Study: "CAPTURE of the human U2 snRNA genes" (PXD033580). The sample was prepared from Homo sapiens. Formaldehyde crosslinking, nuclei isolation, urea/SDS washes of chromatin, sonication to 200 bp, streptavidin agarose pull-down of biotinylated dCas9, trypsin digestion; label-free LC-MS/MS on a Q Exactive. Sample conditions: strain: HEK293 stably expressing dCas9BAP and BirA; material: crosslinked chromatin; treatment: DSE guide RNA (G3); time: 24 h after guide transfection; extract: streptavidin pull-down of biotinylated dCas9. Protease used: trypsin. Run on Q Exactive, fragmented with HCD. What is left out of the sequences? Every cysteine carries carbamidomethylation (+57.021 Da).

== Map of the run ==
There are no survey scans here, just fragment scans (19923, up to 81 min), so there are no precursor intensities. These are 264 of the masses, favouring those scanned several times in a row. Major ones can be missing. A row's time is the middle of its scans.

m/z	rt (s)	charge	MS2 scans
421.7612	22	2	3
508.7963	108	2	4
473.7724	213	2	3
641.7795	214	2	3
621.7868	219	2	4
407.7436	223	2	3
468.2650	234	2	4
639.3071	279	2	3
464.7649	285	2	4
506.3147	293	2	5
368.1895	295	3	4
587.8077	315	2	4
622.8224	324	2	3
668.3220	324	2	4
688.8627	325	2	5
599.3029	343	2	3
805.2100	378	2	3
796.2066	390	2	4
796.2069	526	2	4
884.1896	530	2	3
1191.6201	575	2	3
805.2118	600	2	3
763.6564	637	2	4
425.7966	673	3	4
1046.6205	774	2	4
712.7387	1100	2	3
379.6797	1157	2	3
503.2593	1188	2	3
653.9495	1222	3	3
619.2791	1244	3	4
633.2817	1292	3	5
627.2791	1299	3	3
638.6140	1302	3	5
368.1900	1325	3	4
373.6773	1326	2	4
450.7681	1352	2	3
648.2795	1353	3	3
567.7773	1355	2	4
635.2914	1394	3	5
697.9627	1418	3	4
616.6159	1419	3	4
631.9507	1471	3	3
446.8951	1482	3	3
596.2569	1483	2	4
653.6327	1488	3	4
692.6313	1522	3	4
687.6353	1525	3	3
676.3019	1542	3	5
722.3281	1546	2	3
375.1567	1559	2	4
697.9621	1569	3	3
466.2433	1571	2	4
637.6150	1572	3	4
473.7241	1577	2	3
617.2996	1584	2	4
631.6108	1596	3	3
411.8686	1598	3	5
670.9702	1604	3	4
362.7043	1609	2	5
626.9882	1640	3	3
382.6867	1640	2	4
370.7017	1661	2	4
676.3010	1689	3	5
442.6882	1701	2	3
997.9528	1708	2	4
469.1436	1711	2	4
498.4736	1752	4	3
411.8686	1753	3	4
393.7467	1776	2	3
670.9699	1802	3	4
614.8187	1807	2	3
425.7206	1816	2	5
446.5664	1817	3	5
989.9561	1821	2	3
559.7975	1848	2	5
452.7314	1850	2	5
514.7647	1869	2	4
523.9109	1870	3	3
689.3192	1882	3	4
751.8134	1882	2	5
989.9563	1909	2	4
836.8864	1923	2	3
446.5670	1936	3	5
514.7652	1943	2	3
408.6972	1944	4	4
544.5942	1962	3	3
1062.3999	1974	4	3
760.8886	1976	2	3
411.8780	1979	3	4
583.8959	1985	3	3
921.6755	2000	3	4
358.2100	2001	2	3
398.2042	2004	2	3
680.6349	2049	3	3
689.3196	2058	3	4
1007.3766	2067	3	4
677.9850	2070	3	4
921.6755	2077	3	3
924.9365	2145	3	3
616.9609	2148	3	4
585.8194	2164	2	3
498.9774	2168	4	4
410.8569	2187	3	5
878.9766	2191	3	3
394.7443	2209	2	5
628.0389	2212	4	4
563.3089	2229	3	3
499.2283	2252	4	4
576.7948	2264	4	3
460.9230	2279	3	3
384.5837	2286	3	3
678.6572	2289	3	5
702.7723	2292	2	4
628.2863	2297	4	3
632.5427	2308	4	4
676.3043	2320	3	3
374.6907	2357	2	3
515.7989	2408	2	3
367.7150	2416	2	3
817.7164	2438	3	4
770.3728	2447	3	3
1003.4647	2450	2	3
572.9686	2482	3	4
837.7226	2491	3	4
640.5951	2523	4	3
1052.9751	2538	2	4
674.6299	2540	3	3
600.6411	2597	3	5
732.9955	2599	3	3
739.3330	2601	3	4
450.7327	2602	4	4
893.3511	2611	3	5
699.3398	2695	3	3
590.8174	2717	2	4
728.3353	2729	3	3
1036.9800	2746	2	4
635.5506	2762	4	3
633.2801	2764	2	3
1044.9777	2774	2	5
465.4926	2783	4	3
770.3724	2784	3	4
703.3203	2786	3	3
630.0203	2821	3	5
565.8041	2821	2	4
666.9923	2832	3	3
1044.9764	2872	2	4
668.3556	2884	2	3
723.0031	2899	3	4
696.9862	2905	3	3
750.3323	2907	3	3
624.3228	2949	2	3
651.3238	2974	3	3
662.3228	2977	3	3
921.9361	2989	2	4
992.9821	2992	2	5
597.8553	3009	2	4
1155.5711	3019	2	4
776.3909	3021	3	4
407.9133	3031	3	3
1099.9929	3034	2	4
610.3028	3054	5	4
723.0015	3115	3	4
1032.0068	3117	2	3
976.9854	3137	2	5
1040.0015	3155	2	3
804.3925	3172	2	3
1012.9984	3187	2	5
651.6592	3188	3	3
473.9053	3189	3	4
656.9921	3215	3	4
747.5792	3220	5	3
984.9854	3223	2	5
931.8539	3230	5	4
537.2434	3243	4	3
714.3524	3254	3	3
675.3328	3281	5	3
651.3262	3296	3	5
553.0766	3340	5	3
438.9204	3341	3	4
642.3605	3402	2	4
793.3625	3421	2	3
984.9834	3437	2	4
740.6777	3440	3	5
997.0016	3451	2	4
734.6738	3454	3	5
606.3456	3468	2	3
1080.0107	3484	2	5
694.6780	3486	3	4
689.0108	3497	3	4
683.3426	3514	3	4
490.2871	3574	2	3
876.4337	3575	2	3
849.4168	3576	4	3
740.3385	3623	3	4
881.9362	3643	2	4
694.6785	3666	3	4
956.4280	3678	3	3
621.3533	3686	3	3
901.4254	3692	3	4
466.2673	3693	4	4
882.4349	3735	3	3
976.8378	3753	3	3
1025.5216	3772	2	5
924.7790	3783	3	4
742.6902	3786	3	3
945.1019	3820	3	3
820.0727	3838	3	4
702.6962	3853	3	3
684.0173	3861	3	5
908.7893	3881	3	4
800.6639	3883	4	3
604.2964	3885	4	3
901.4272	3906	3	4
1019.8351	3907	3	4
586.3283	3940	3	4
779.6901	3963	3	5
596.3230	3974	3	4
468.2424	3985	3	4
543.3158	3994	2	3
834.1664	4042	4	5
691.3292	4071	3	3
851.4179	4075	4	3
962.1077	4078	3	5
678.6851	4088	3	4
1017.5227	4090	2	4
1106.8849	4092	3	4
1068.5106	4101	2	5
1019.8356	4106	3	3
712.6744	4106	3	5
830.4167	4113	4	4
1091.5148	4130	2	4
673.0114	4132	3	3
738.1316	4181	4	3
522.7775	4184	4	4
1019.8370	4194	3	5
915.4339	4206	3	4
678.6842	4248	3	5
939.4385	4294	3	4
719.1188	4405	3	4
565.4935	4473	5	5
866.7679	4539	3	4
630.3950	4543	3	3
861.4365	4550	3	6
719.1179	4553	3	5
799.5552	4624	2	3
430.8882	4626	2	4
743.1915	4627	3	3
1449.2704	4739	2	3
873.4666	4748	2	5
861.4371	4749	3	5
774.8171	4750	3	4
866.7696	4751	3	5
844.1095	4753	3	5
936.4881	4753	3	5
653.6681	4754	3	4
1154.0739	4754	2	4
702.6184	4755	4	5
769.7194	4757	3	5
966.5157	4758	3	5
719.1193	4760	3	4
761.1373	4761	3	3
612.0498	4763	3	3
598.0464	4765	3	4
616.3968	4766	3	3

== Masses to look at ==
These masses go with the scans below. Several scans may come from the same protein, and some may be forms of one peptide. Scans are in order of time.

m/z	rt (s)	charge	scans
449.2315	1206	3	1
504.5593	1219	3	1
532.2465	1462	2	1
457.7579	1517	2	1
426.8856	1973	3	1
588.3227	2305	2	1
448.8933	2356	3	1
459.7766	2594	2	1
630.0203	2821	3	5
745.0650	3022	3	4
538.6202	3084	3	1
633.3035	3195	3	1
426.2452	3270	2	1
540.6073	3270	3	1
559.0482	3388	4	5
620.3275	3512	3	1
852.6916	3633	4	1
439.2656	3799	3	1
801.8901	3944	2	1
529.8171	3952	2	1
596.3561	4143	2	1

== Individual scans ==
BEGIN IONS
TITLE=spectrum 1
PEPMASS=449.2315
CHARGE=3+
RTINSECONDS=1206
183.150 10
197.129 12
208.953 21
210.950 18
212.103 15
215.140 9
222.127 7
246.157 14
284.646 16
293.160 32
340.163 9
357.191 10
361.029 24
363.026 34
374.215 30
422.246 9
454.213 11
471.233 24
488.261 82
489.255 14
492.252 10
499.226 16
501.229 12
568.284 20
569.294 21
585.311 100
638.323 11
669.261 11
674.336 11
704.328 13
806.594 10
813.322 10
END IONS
Peptide: ELKTDSSPNQAR
Match probability: 90%
Protein: Polypyrimidine tract-binding protein 1 (PTBP1, P26599)
Peak labels: [(246.157, "y2"), (374.215, "y3"), (488.261, "y4"), (585.311, "y5"), (293.160, "y5++"), (674.336, "b6"), (357.191, "y3-NH3"), (471.233, "y4-NH3"), (568.284, "y5-NH3"), (284.646, "y5-NH3++"), (569.294, "b5-H2O"), (215.140, "a2"), (212.103, "int. PN"), (340.163, "int. PNQ")]

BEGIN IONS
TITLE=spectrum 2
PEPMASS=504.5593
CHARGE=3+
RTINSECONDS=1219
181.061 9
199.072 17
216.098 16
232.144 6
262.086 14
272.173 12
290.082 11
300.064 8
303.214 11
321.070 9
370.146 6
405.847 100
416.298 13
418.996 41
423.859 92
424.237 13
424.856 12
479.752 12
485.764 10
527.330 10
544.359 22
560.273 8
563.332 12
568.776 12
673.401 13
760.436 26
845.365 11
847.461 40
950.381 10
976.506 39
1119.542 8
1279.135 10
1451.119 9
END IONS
Peptide: TNCCESSEQIKR
Match probability: 99%
Protein: Small subunit processome component 20 homolog (UTP20, O75691)
Peak labels: [(303.214, "y2"), (416.298, "y3"), (544.359, "y4"), (673.401, "y5"), (760.436, "y6"), (847.461, "y7"), (424.237, "y7++"), (976.506, "y8"), (568.776, "y9++"), (216.098, "b2"), (527.330, "y4-NH3"), (479.752, "y8-H2O++"), (199.072, "b2-NH3")]

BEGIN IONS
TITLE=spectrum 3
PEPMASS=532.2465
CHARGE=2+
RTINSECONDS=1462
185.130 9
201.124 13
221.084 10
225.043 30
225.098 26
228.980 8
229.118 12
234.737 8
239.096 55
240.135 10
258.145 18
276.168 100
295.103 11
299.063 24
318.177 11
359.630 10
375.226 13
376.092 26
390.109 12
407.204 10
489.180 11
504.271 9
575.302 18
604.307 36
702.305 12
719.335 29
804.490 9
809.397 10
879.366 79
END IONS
Peptide: ALCDNVDTR
Match probability: 99%
Protein: Cysteine--tRNA ligase, cytoplasmic (CARS1, P49589)
Peak labels: [(276.168, "y2"), (604.307, "y5"), (719.335, "y6"), (879.366, "y7"), (185.130, "b2"), (702.305, "y6-NH3"), (390.109, "int. CDN"), (489.180, "int. CDNV")]

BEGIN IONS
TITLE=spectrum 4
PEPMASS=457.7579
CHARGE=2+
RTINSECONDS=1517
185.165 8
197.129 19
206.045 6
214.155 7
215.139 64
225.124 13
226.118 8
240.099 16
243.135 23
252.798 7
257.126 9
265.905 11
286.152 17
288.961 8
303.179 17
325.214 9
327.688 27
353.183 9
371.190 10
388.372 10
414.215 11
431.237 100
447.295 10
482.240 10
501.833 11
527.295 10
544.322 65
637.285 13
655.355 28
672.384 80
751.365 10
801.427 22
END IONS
Peptide: LEQLGAQR
Match probability: 99%
Protein: NADPH--cytochrome P450 reductase (POR, P16435)
Peak labels: [(303.179, "y2"), (431.237, "y4"), (544.322, "y5"), (672.384, "y6"), (801.427, "y7"), (243.135, "b2"), (371.190, "b3"), (286.152, "y2-NH3"), (414.215, "y4-NH3"), (527.295, "y5-NH3"), (655.355, "y6-NH3"), (225.124, "b2-H2O"), (353.183, "b3-H2O"), (215.139, "a2"), (257.126, "int. GAQ")]

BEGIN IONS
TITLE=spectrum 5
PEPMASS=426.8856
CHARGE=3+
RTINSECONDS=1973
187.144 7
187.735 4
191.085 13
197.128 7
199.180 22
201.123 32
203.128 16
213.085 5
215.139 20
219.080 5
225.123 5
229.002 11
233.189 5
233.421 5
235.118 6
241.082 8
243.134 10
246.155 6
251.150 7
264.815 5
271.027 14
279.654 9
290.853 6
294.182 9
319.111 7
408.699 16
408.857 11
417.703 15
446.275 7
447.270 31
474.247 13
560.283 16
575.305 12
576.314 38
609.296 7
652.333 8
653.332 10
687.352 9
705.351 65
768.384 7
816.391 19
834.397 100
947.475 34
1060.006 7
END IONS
Peptide: MSLIEEEGSKR
Match probability: 99%
Protein: Glycogen phosphorylase, liver form (PYGL, P06737)
Peak labels: [(447.270, "y4"), (576.314, "y5"), (705.351, "y6"), (834.397, "y7"), (417.703, "y7++"), (947.475, "y8"), (474.247, "y8++"), (219.080, "b2"), (279.654, "y5-H2O++"), (687.352, "y6-H2O"), (816.391, "y7-H2O"), (408.699, "y7-H2O++"), (191.085, "a2"), (201.123, "int. SL"), (215.139, "int. IE-CO"), (225.123, "int. IE-H2O"), (243.134, "int. IE")]

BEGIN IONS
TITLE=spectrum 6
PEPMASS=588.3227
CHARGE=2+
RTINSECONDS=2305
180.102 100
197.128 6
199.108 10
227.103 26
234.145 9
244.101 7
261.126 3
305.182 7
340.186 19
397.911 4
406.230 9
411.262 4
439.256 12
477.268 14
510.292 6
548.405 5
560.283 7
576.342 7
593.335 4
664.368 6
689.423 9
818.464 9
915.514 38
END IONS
Peptide: LM(+15.99)PEIVATASK
Match probability: 99%
Protein: Stalled ribosome sensor GCN1 (GCN1, Q92616)
Peak labels: [(234.145, "y2"), (305.182, "y3"), (406.230, "y4"), (477.268, "y5"), (576.342, "y6"), (689.423, "y7"), (818.464, "y8"), (915.514, "y9"), (261.126, "b2"), (197.128, "b2-CH4SO"), (340.186, "int. PEI"), (439.256, "int. PEIV"), (510.292, "int. PEIVA")]

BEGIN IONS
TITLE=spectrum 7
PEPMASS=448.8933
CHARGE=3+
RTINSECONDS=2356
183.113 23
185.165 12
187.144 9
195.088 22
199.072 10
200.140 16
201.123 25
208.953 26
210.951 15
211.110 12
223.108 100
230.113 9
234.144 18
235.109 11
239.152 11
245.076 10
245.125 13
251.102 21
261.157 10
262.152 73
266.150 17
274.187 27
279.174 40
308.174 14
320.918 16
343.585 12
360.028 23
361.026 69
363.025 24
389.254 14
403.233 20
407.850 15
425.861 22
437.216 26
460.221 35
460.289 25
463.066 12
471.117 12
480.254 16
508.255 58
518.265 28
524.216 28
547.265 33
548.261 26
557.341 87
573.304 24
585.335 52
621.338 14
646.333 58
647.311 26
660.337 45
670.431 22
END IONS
Peptide: HGLEAISIM(+15.99)DSR
Match probability: 99%
Protein: Valine--tRNA ligase (VARS1, P26640)
Peak labels: [(262.152, "y2"), (524.216, "y4"), (195.088, "b2"), (308.174, "b3"), (437.216, "b4"), (508.255, "b5"), (621.338, "b6"), (245.125, "y2-NH3"), (573.304, "y5-CH4SO"), (660.337, "y6-CH4SO")]

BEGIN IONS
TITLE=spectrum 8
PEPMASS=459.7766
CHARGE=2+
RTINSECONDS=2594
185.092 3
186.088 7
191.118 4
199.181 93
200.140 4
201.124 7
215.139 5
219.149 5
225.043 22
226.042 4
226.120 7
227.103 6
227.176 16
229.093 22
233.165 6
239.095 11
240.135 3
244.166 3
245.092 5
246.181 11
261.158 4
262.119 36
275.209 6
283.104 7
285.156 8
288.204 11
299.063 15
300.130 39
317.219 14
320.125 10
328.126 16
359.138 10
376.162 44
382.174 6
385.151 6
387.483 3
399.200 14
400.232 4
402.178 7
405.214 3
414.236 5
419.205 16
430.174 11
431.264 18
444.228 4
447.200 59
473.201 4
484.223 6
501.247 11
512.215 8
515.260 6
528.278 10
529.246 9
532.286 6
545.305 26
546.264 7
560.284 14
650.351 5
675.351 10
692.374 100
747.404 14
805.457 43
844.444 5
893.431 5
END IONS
Peptide: ILFNNAVK
Match probability: 99%
Protein: Asparagine synthetase [glutamine-hydrolyzing] (ASNS, P08243)
Peak labels: [(246.181, "y2"), (317.219, "y3"), (431.264, "y4"), (545.305, "y5"), (692.374, "y6"), (805.457, "y7"), (227.176, "b2"), (414.236, "y4-NH3"), (528.278, "y5-NH3"), (675.351, "y6-NH3"), (199.181, "a2"), (285.156, "int. NAV"), (300.130, "int. NNA"), (376.162, "int. FNN"), (399.200, "int. NNAV"), (447.200, "int. FNNA")]

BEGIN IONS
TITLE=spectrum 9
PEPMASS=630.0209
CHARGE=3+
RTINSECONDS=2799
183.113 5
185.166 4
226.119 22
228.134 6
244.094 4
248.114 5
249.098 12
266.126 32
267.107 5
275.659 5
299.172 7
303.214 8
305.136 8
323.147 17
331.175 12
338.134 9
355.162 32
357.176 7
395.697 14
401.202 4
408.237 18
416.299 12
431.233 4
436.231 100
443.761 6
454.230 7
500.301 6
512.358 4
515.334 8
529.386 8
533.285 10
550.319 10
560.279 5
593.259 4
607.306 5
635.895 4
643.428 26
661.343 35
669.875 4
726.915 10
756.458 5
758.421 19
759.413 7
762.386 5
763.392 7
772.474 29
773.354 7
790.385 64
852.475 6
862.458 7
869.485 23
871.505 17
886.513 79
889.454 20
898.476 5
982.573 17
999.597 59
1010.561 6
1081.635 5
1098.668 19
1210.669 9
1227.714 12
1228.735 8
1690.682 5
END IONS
Peptide: not identified

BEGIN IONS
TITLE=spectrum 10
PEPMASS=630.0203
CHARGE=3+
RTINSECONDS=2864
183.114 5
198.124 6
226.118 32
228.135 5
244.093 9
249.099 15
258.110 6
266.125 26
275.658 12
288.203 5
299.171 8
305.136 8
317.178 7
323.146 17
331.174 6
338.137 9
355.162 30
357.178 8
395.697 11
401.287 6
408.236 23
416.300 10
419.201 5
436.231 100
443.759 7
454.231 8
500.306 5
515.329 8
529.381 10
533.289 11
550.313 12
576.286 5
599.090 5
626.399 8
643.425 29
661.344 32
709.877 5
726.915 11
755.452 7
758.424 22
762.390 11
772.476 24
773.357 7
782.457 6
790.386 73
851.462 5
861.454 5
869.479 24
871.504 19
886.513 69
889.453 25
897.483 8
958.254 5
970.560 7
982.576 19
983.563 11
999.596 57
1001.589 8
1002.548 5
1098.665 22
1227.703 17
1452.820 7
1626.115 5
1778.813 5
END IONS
Peptide: not identified

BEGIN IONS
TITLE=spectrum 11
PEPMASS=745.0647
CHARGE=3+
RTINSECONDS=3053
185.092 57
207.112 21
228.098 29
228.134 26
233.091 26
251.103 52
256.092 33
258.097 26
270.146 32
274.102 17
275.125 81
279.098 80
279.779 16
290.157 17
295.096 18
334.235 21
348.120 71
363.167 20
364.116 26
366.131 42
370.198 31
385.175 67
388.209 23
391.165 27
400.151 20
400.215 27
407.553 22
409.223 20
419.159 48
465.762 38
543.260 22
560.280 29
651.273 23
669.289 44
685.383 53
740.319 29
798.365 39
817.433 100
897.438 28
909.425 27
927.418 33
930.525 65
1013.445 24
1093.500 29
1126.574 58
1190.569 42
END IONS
Peptide: HHITLTNLITEETTHVVM(+15.99)K
Match probability: 90%
Protein: Breast cancer type 1 susceptibility protein (BRCA1, P38398)
Peak labels: [(1190.569, "y10"), (275.125, "b2"), (388.209, "b3"), (817.433, "b7"), (409.223, "b7++"), (930.525, "b8"), (465.762, "b8++"), (1126.574, "y10-CH4SO"), (370.198, "b3-H2O"), (685.383, "b6-H2O"), (400.215, "b7-H2O++")]

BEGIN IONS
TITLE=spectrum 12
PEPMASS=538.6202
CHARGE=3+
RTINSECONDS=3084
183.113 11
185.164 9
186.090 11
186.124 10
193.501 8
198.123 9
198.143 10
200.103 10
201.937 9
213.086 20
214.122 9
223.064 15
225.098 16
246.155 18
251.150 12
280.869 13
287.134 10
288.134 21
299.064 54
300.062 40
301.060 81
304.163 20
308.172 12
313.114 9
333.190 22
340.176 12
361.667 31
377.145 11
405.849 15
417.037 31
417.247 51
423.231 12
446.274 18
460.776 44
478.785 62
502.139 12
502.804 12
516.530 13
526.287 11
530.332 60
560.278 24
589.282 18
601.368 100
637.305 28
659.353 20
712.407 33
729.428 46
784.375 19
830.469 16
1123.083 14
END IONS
Peptide: GLHSQNFTQALLER
Match probability: 99%
Protein: Ribosomal biogenesis protein LAS1L (LAS1L, Q9Y4W2)
Peak labels: [(304.163, "y2"), (417.247, "y3"), (530.332, "y4"), (601.368, "y5"), (729.428, "y6"), (830.469, "y7"), (308.172, "b3"), (637.305, "b6"), (784.375, "b7"), (287.134, "y2-NH3"), (712.407, "y6-NH3")]

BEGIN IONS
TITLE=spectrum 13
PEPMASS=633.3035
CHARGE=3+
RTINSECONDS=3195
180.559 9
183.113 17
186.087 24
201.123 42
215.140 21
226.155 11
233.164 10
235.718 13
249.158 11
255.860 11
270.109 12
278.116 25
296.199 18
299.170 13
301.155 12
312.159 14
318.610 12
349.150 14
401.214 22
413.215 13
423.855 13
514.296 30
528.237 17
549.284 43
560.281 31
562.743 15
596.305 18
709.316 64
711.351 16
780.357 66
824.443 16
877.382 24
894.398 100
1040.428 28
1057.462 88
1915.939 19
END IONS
Peptide: LSLDGQNIYNACCTLR
Match probability: 90%
Protein: Polypyrimidine tract-binding protein 1 (PTBP1, P26599)
Peak labels: [(549.284, "y4"), (709.316, "y5"), (780.357, "y6"), (894.398, "y7"), (1057.462, "y8"), (201.123, "b2"), (1040.428, "y8-NH3"), (183.113, "b2-H2O"), (296.199, "b3-H2O"), (596.305, "b6-H2O"), (186.087, "int. GQ"), (215.140, "int. TL"), (278.116, "int. YN"), (349.150, "int. YNA"), (413.215, "int. GQNI")]

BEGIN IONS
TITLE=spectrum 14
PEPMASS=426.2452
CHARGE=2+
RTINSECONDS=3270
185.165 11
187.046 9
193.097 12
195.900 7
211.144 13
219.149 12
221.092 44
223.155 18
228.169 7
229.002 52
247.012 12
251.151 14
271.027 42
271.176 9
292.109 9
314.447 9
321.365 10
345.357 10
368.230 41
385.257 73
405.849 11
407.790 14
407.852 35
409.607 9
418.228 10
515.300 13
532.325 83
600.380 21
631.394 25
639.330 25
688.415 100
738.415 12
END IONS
Peptide: YGVFPLR
Match probability: 99%
Protein: DNA topoisomerase 2-alpha (TOP2A, P11388) (or a close relative)
Peak labels: [(385.257, "y3"), (532.325, "y4"), (631.394, "y5"), (688.415, "y6"), (221.092, "b2"), (271.176, "y2-NH3"), (368.230, "y3-NH3"), (515.300, "y4-NH3"), (193.097, "a2"), (211.144, "int. PL")]

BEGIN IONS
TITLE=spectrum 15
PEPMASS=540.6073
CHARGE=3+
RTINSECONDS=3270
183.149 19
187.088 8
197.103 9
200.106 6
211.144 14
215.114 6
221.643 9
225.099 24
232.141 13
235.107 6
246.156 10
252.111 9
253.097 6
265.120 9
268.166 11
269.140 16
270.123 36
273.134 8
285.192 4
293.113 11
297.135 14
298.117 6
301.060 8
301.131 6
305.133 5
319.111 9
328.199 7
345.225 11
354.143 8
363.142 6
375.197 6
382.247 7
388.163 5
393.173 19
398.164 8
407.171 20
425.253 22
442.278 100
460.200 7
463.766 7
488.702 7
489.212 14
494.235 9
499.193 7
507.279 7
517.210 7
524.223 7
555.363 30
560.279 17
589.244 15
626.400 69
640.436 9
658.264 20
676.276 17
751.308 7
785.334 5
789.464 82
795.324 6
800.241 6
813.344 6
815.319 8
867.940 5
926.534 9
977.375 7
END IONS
Peptide: QWYESHYALPLGR
Match probability: 99%
Protein: Small ribosomal subunit protein eS8 (RPS8, P62241)
Peak labels: [(232.141, "y2"), (345.225, "y3"), (442.278, "y4"), (221.643, "y4++"), (555.363, "y5"), (626.400, "y6"), (789.464, "y7"), (463.766, "y8++"), (507.279, "y9++"), (215.114, "y2-NH3"), (328.199, "y3-NH3"), (425.253, "y4-NH3"), (297.135, "b2-H2O"), (298.117, "b2-NH3"), (460.200, "b3-H2O"), (589.244, "b4-H2O"), (676.276, "b5-H2O"), (407.171, "b6-H2O++"), (977.375, "b7-NH3"), (488.702, "b7-H2O++"), (524.223, "b8-H2O++"), (183.149, "int. LP-CO"), (197.103, "int. SH-CO"), (211.144, "int. LP"), (225.099, "int. SH"), (235.107, "int. YA"), (265.120, "int. YE-CO"), (268.166, "int. PLG"), (273.134, "int. HY-CO"), (293.113, "int. YE"), (301.131, "int. HY"), (354.143, "int. ESH"), (388.163, "int. SHY")]

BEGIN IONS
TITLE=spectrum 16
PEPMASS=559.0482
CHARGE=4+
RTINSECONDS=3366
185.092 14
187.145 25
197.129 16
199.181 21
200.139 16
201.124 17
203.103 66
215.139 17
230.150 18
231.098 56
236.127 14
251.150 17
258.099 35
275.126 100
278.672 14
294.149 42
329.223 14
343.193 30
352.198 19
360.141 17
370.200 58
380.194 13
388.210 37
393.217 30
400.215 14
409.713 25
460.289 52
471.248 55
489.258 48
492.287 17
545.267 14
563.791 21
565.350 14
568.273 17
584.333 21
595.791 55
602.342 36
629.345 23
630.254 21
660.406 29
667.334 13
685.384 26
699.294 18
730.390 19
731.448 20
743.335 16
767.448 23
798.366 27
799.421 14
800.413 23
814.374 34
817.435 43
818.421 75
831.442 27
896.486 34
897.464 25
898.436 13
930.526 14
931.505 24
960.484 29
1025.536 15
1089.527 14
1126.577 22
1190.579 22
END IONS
The same neutral mass as scan 11, in a different charge state, but 5 min later. The peaks in common include that scan's b2, b3, b7, b8 and y10.
Peptide: HHITLTNLITEETTHVVM(+15.99)K
Match probability: 99%
Protein: Breast cancer type 1 susceptibility protein (BRCA1, P38398)
Peak labels: [(294.149, "y2"), (393.217, "y3"), (492.287, "y4"), (629.345, "y5"), (730.390, "y6"), (831.442, "y7"), (960.484, "y8"), (1089.527, "y9"), (545.267, "y9++"), (1190.579, "y10"), (595.791, "y10++"), (275.126, "b2"), (388.210, "b3"), (489.258, "b4"), (602.342, "b5"), (352.198, "b6++"), (817.435, "b7"), (930.526, "b8"), (230.150, "y2-CH4SO"), (565.350, "y5-CH4SO"), (767.448, "y7-CH4SO"), (896.486, "y8-CH4SO"), (1126.577, "y10-CH4SO"), (563.791, "y10-CH4SO++"), (370.200, "b3-H2O"), (471.248, "b4-H2O"), (236.127, "b4-H2O++"), (584.333, "b5-H2O"), (685.384, "b6-H2O"), (343.193, "b6-H2O++"), (799.421, "b7-H2O"), (800.413, "b7-NH3"), (400.215, "b7-H2O++"), (185.092, "int. TT-H2O"), (187.145, "int. IT-CO"), (197.129, "int. IT-H2O"), (203.103, "int. TT"), (215.139, "int. IT"), (231.098, "int. TE"), (251.150, "int. HI"), (360.141, "int. TEE")]

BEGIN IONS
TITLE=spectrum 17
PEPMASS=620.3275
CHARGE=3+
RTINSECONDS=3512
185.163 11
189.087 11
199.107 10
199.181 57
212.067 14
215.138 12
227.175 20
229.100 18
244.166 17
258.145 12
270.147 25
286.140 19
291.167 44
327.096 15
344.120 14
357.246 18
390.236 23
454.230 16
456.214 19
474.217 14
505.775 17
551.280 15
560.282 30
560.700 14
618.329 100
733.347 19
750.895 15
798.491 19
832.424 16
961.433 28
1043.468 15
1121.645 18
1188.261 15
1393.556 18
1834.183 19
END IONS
Peptide: LITSVADVVNNDPMVGSK
Match probability: 90%
Protein: Glycogen phosphorylase, liver form (PYGL, P06737)
Peak labels: [(291.167, "y3"), (390.236, "y4"), (618.329, "y6"), (733.347, "y7"), (961.433, "y9"), (227.175, "b2"), (1043.468, "y10-NH3"), (199.181, "a2"), (189.087, "int. TS"), (215.138, "int. IT"), (229.100, "int. PM"), (258.145, "int. SVA"), (286.140, "int. VAD"), (344.120, "int. NND")]

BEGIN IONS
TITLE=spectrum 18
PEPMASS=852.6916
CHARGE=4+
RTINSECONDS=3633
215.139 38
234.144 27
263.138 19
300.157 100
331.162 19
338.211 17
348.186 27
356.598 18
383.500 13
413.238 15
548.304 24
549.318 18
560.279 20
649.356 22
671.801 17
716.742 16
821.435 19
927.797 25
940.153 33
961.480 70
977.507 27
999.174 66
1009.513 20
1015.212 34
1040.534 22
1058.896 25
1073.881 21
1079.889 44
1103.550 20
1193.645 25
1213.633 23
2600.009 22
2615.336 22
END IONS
Peptide: GIEILTDM(+15.99)SRPVELSDRETLLN(+0.98)SATTSLNSK
Match probability: 40%
Could also be: GIEILTDM(+15.99)SRPVELSDRETLLNSATTSLNSK isolated at M+1 (prob. 30%)
A deamidated peptide is hard to tell from a heavier isotope of the unmodified one.
Protein: T-complex protein 1 subunit delta (CCT4, P50991), if the peptide is right
Peak labels (first sequence): [(234.144, "y2"), (348.186, "y3"), (548.304, "y5"), (649.356, "y6"), (821.435, "y8"), (1040.534, "y19++"), (927.797, "y25+++"), (961.480, "y26+++"), (999.174, "y27+++"), (1079.889, "y29+++"), (300.157, "b3"), (413.238, "b4"), (331.162, "y3-NH3"), (560.279, "y11-NH3++"), (215.139, "int. LT")]

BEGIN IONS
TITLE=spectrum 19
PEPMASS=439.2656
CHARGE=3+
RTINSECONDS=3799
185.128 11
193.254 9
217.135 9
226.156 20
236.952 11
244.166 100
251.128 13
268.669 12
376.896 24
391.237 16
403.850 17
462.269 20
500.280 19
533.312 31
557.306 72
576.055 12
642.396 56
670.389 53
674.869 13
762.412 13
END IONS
Peptide: TRIEGLLAAFPK
Match probability: 99%
Protein: Coatomer subunit delta (ARCN1, P48444)
Peak labels: [(244.166, "y2"), (391.237, "y3"), (462.269, "y4"), (533.312, "y5"), (500.280, "b4"), (557.306, "b5"), (670.389, "b6"), (226.156, "y2-H2O"), (642.396, "a6"), (185.128, "int. LA")]

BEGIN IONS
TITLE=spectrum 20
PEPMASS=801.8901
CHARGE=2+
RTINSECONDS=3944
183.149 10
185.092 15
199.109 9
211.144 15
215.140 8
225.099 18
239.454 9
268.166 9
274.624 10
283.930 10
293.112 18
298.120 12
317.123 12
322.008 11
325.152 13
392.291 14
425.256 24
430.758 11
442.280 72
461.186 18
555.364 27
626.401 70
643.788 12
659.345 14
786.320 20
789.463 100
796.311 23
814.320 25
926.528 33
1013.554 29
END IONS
Compared with scan 15, this peptide measures about 17.03 Da lighter. Recurring here: scan 15's y4, y5, y6 and y7.
Peptide: (-17.03)-QWYESHYALPLGR
Match probability: 99%
Protein: Small ribosomal subunit protein eS8 (RPS8, P62241)
Peak labels: [(442.280, "y4"), (555.364, "y5"), (626.401, "y6"), (789.463, "y7"), (926.528, "y8"), (1013.554, "y9"), (298.120, "b2"), (461.186, "b3"), (814.320, "b6"), (425.256, "y4-NH3"), (796.311, "b6-H2O"), (786.320, "a6"), (183.149, "int. LP-CO"), (211.144, "int. LP"), (225.099, "int. SH"), (268.166, "int. PLG"), (293.112, "int. YE")]

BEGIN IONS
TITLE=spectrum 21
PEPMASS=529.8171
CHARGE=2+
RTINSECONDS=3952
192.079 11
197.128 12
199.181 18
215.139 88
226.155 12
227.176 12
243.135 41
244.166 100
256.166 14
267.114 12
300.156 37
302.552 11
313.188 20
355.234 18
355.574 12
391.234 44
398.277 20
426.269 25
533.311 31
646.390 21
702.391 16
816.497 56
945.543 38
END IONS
Against scan 19, the neutral mass is about 257.16 Da lighter. Recurring here: scan 19's y2, y3 and y5. Shifted by that mass: that scan's b5 to 300.156 (b3 here).
Peptide: IEGLLAAFPK
Match probability: 99%
Protein: Coatomer subunit delta (ARCN1, P48444)
Peak labels: [(244.166, "y2"), (391.234, "y3"), (533.311, "y5"), (646.390, "y6"), (816.497, "y8"), (945.543, "y9"), (243.135, "b2"), (300.156, "b3"), (226.155, "y2-H2O"), (215.139, "a2"), (199.181, "int. LL-CO"), (227.176, "int. LL"), (256.166, "int. LAA"), (355.234, "int. GLLA")]

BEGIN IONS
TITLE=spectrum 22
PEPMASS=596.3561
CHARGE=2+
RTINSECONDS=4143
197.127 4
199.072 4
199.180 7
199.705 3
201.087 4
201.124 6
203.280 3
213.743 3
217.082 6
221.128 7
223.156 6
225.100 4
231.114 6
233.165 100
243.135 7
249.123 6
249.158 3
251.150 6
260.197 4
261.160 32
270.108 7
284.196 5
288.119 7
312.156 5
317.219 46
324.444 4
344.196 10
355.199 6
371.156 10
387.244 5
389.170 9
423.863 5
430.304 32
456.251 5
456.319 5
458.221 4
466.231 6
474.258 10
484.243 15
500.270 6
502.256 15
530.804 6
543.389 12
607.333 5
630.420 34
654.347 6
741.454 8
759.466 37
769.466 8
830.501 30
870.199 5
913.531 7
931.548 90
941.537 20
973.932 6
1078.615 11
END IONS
Peptide: LFTAESLIGLK
Match probability: 99%
Protein: Coatomer subunit delta (ARCN1, P48444)
Peak labels: [(260.197, "y2"), (317.219, "y3"), (430.304, "y4"), (543.389, "y5"), (630.420, "y6"), (759.466, "y7"), (830.501, "y8"), (931.548, "y9"), (1078.615, "y10"), (261.160, "b2"), (741.454, "y7-H2O"), (913.531, "y9-H2O"), (530.804, "y10-H2O++"), (344.196, "b3-H2O"), (233.165, "a2"), (199.072, "int. ES-H2O"), (201.087, "int. AE"), (201.124, "int. SL"), (217.082, "int. ES"), (221.128, "int. FT-CO"), (231.114, "int. FT-H2O"), (249.123, "int. FT"), (270.108, "int. AES-H2O"), (284.196, "int. LIG"), (288.119, "int. AES"), (389.170, "int. TAES")]

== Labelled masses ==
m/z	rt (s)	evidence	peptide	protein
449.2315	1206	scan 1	ELKTDSSPNQAR	PTBP1
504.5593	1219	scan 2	TNCCESSEQIKR	UTP20
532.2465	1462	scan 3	ALCDNVDTR	CARS1
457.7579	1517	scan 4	LEQLGAQR	POR
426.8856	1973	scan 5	MSLIEEEGSKR	PYGL
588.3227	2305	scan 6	LM(+15.99)PEIVATASK	GCN1
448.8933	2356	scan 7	HGLEAISIM(+15.99)DSR	VARS1
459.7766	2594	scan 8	ILFNNAVK	ASNS
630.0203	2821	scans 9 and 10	not assigned	-
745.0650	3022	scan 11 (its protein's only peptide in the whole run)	HHITLTNLITEETTHVVM(+15.99)K	BRCA1 (rests on one peptide)
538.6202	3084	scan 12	GLHSQNFTQALLER	LAS1L
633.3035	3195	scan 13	LSLDGQNIYNACCTLR	PTBP1
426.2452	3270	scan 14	YGVFPLR	TOP2A (or a close relative)
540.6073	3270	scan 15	QWYESHYALPLGR	RPS8
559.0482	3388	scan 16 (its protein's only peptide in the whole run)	HHITLTNLITEETTHVVM(+15.99)K	BRCA1 (rests on one peptide)
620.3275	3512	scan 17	LITSVADVVNNDPMVGSK	PYGL
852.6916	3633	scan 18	GIEILTDM(+15.99)SRPVELSDRETLLN(+0.98)SATTSLNSK (only a guess)	CCT4, if the peptide is right
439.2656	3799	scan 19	TRIEGLLAAFPK	ARCN1
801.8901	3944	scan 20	(-17.03)-QWYESHYALPLGR	RPS8
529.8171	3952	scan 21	IEGLLAAFPK	ARCN1
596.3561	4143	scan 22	LFTAESLIGLK	ARCN1

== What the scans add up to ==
- Scans 1 and 13: 2 peptides of Polypyrimidine tract-binding protein 1 (PTBP1, P26599). These scans cover residues 135-146 and 239-254 of its 557 residues.
- Scans 5 and 17: 2 peptides of Glycogen phosphorylase, liver form (PYGL, P06737). These scans cover residues 429-439 and 623-640 of its 847 residues.
- Scans 19, 21 and 22: 3 peptides of Coatomer subunit delta (ARCN1, P48444). These scans cover residues 27-38 and 337-347 of its 511 residues.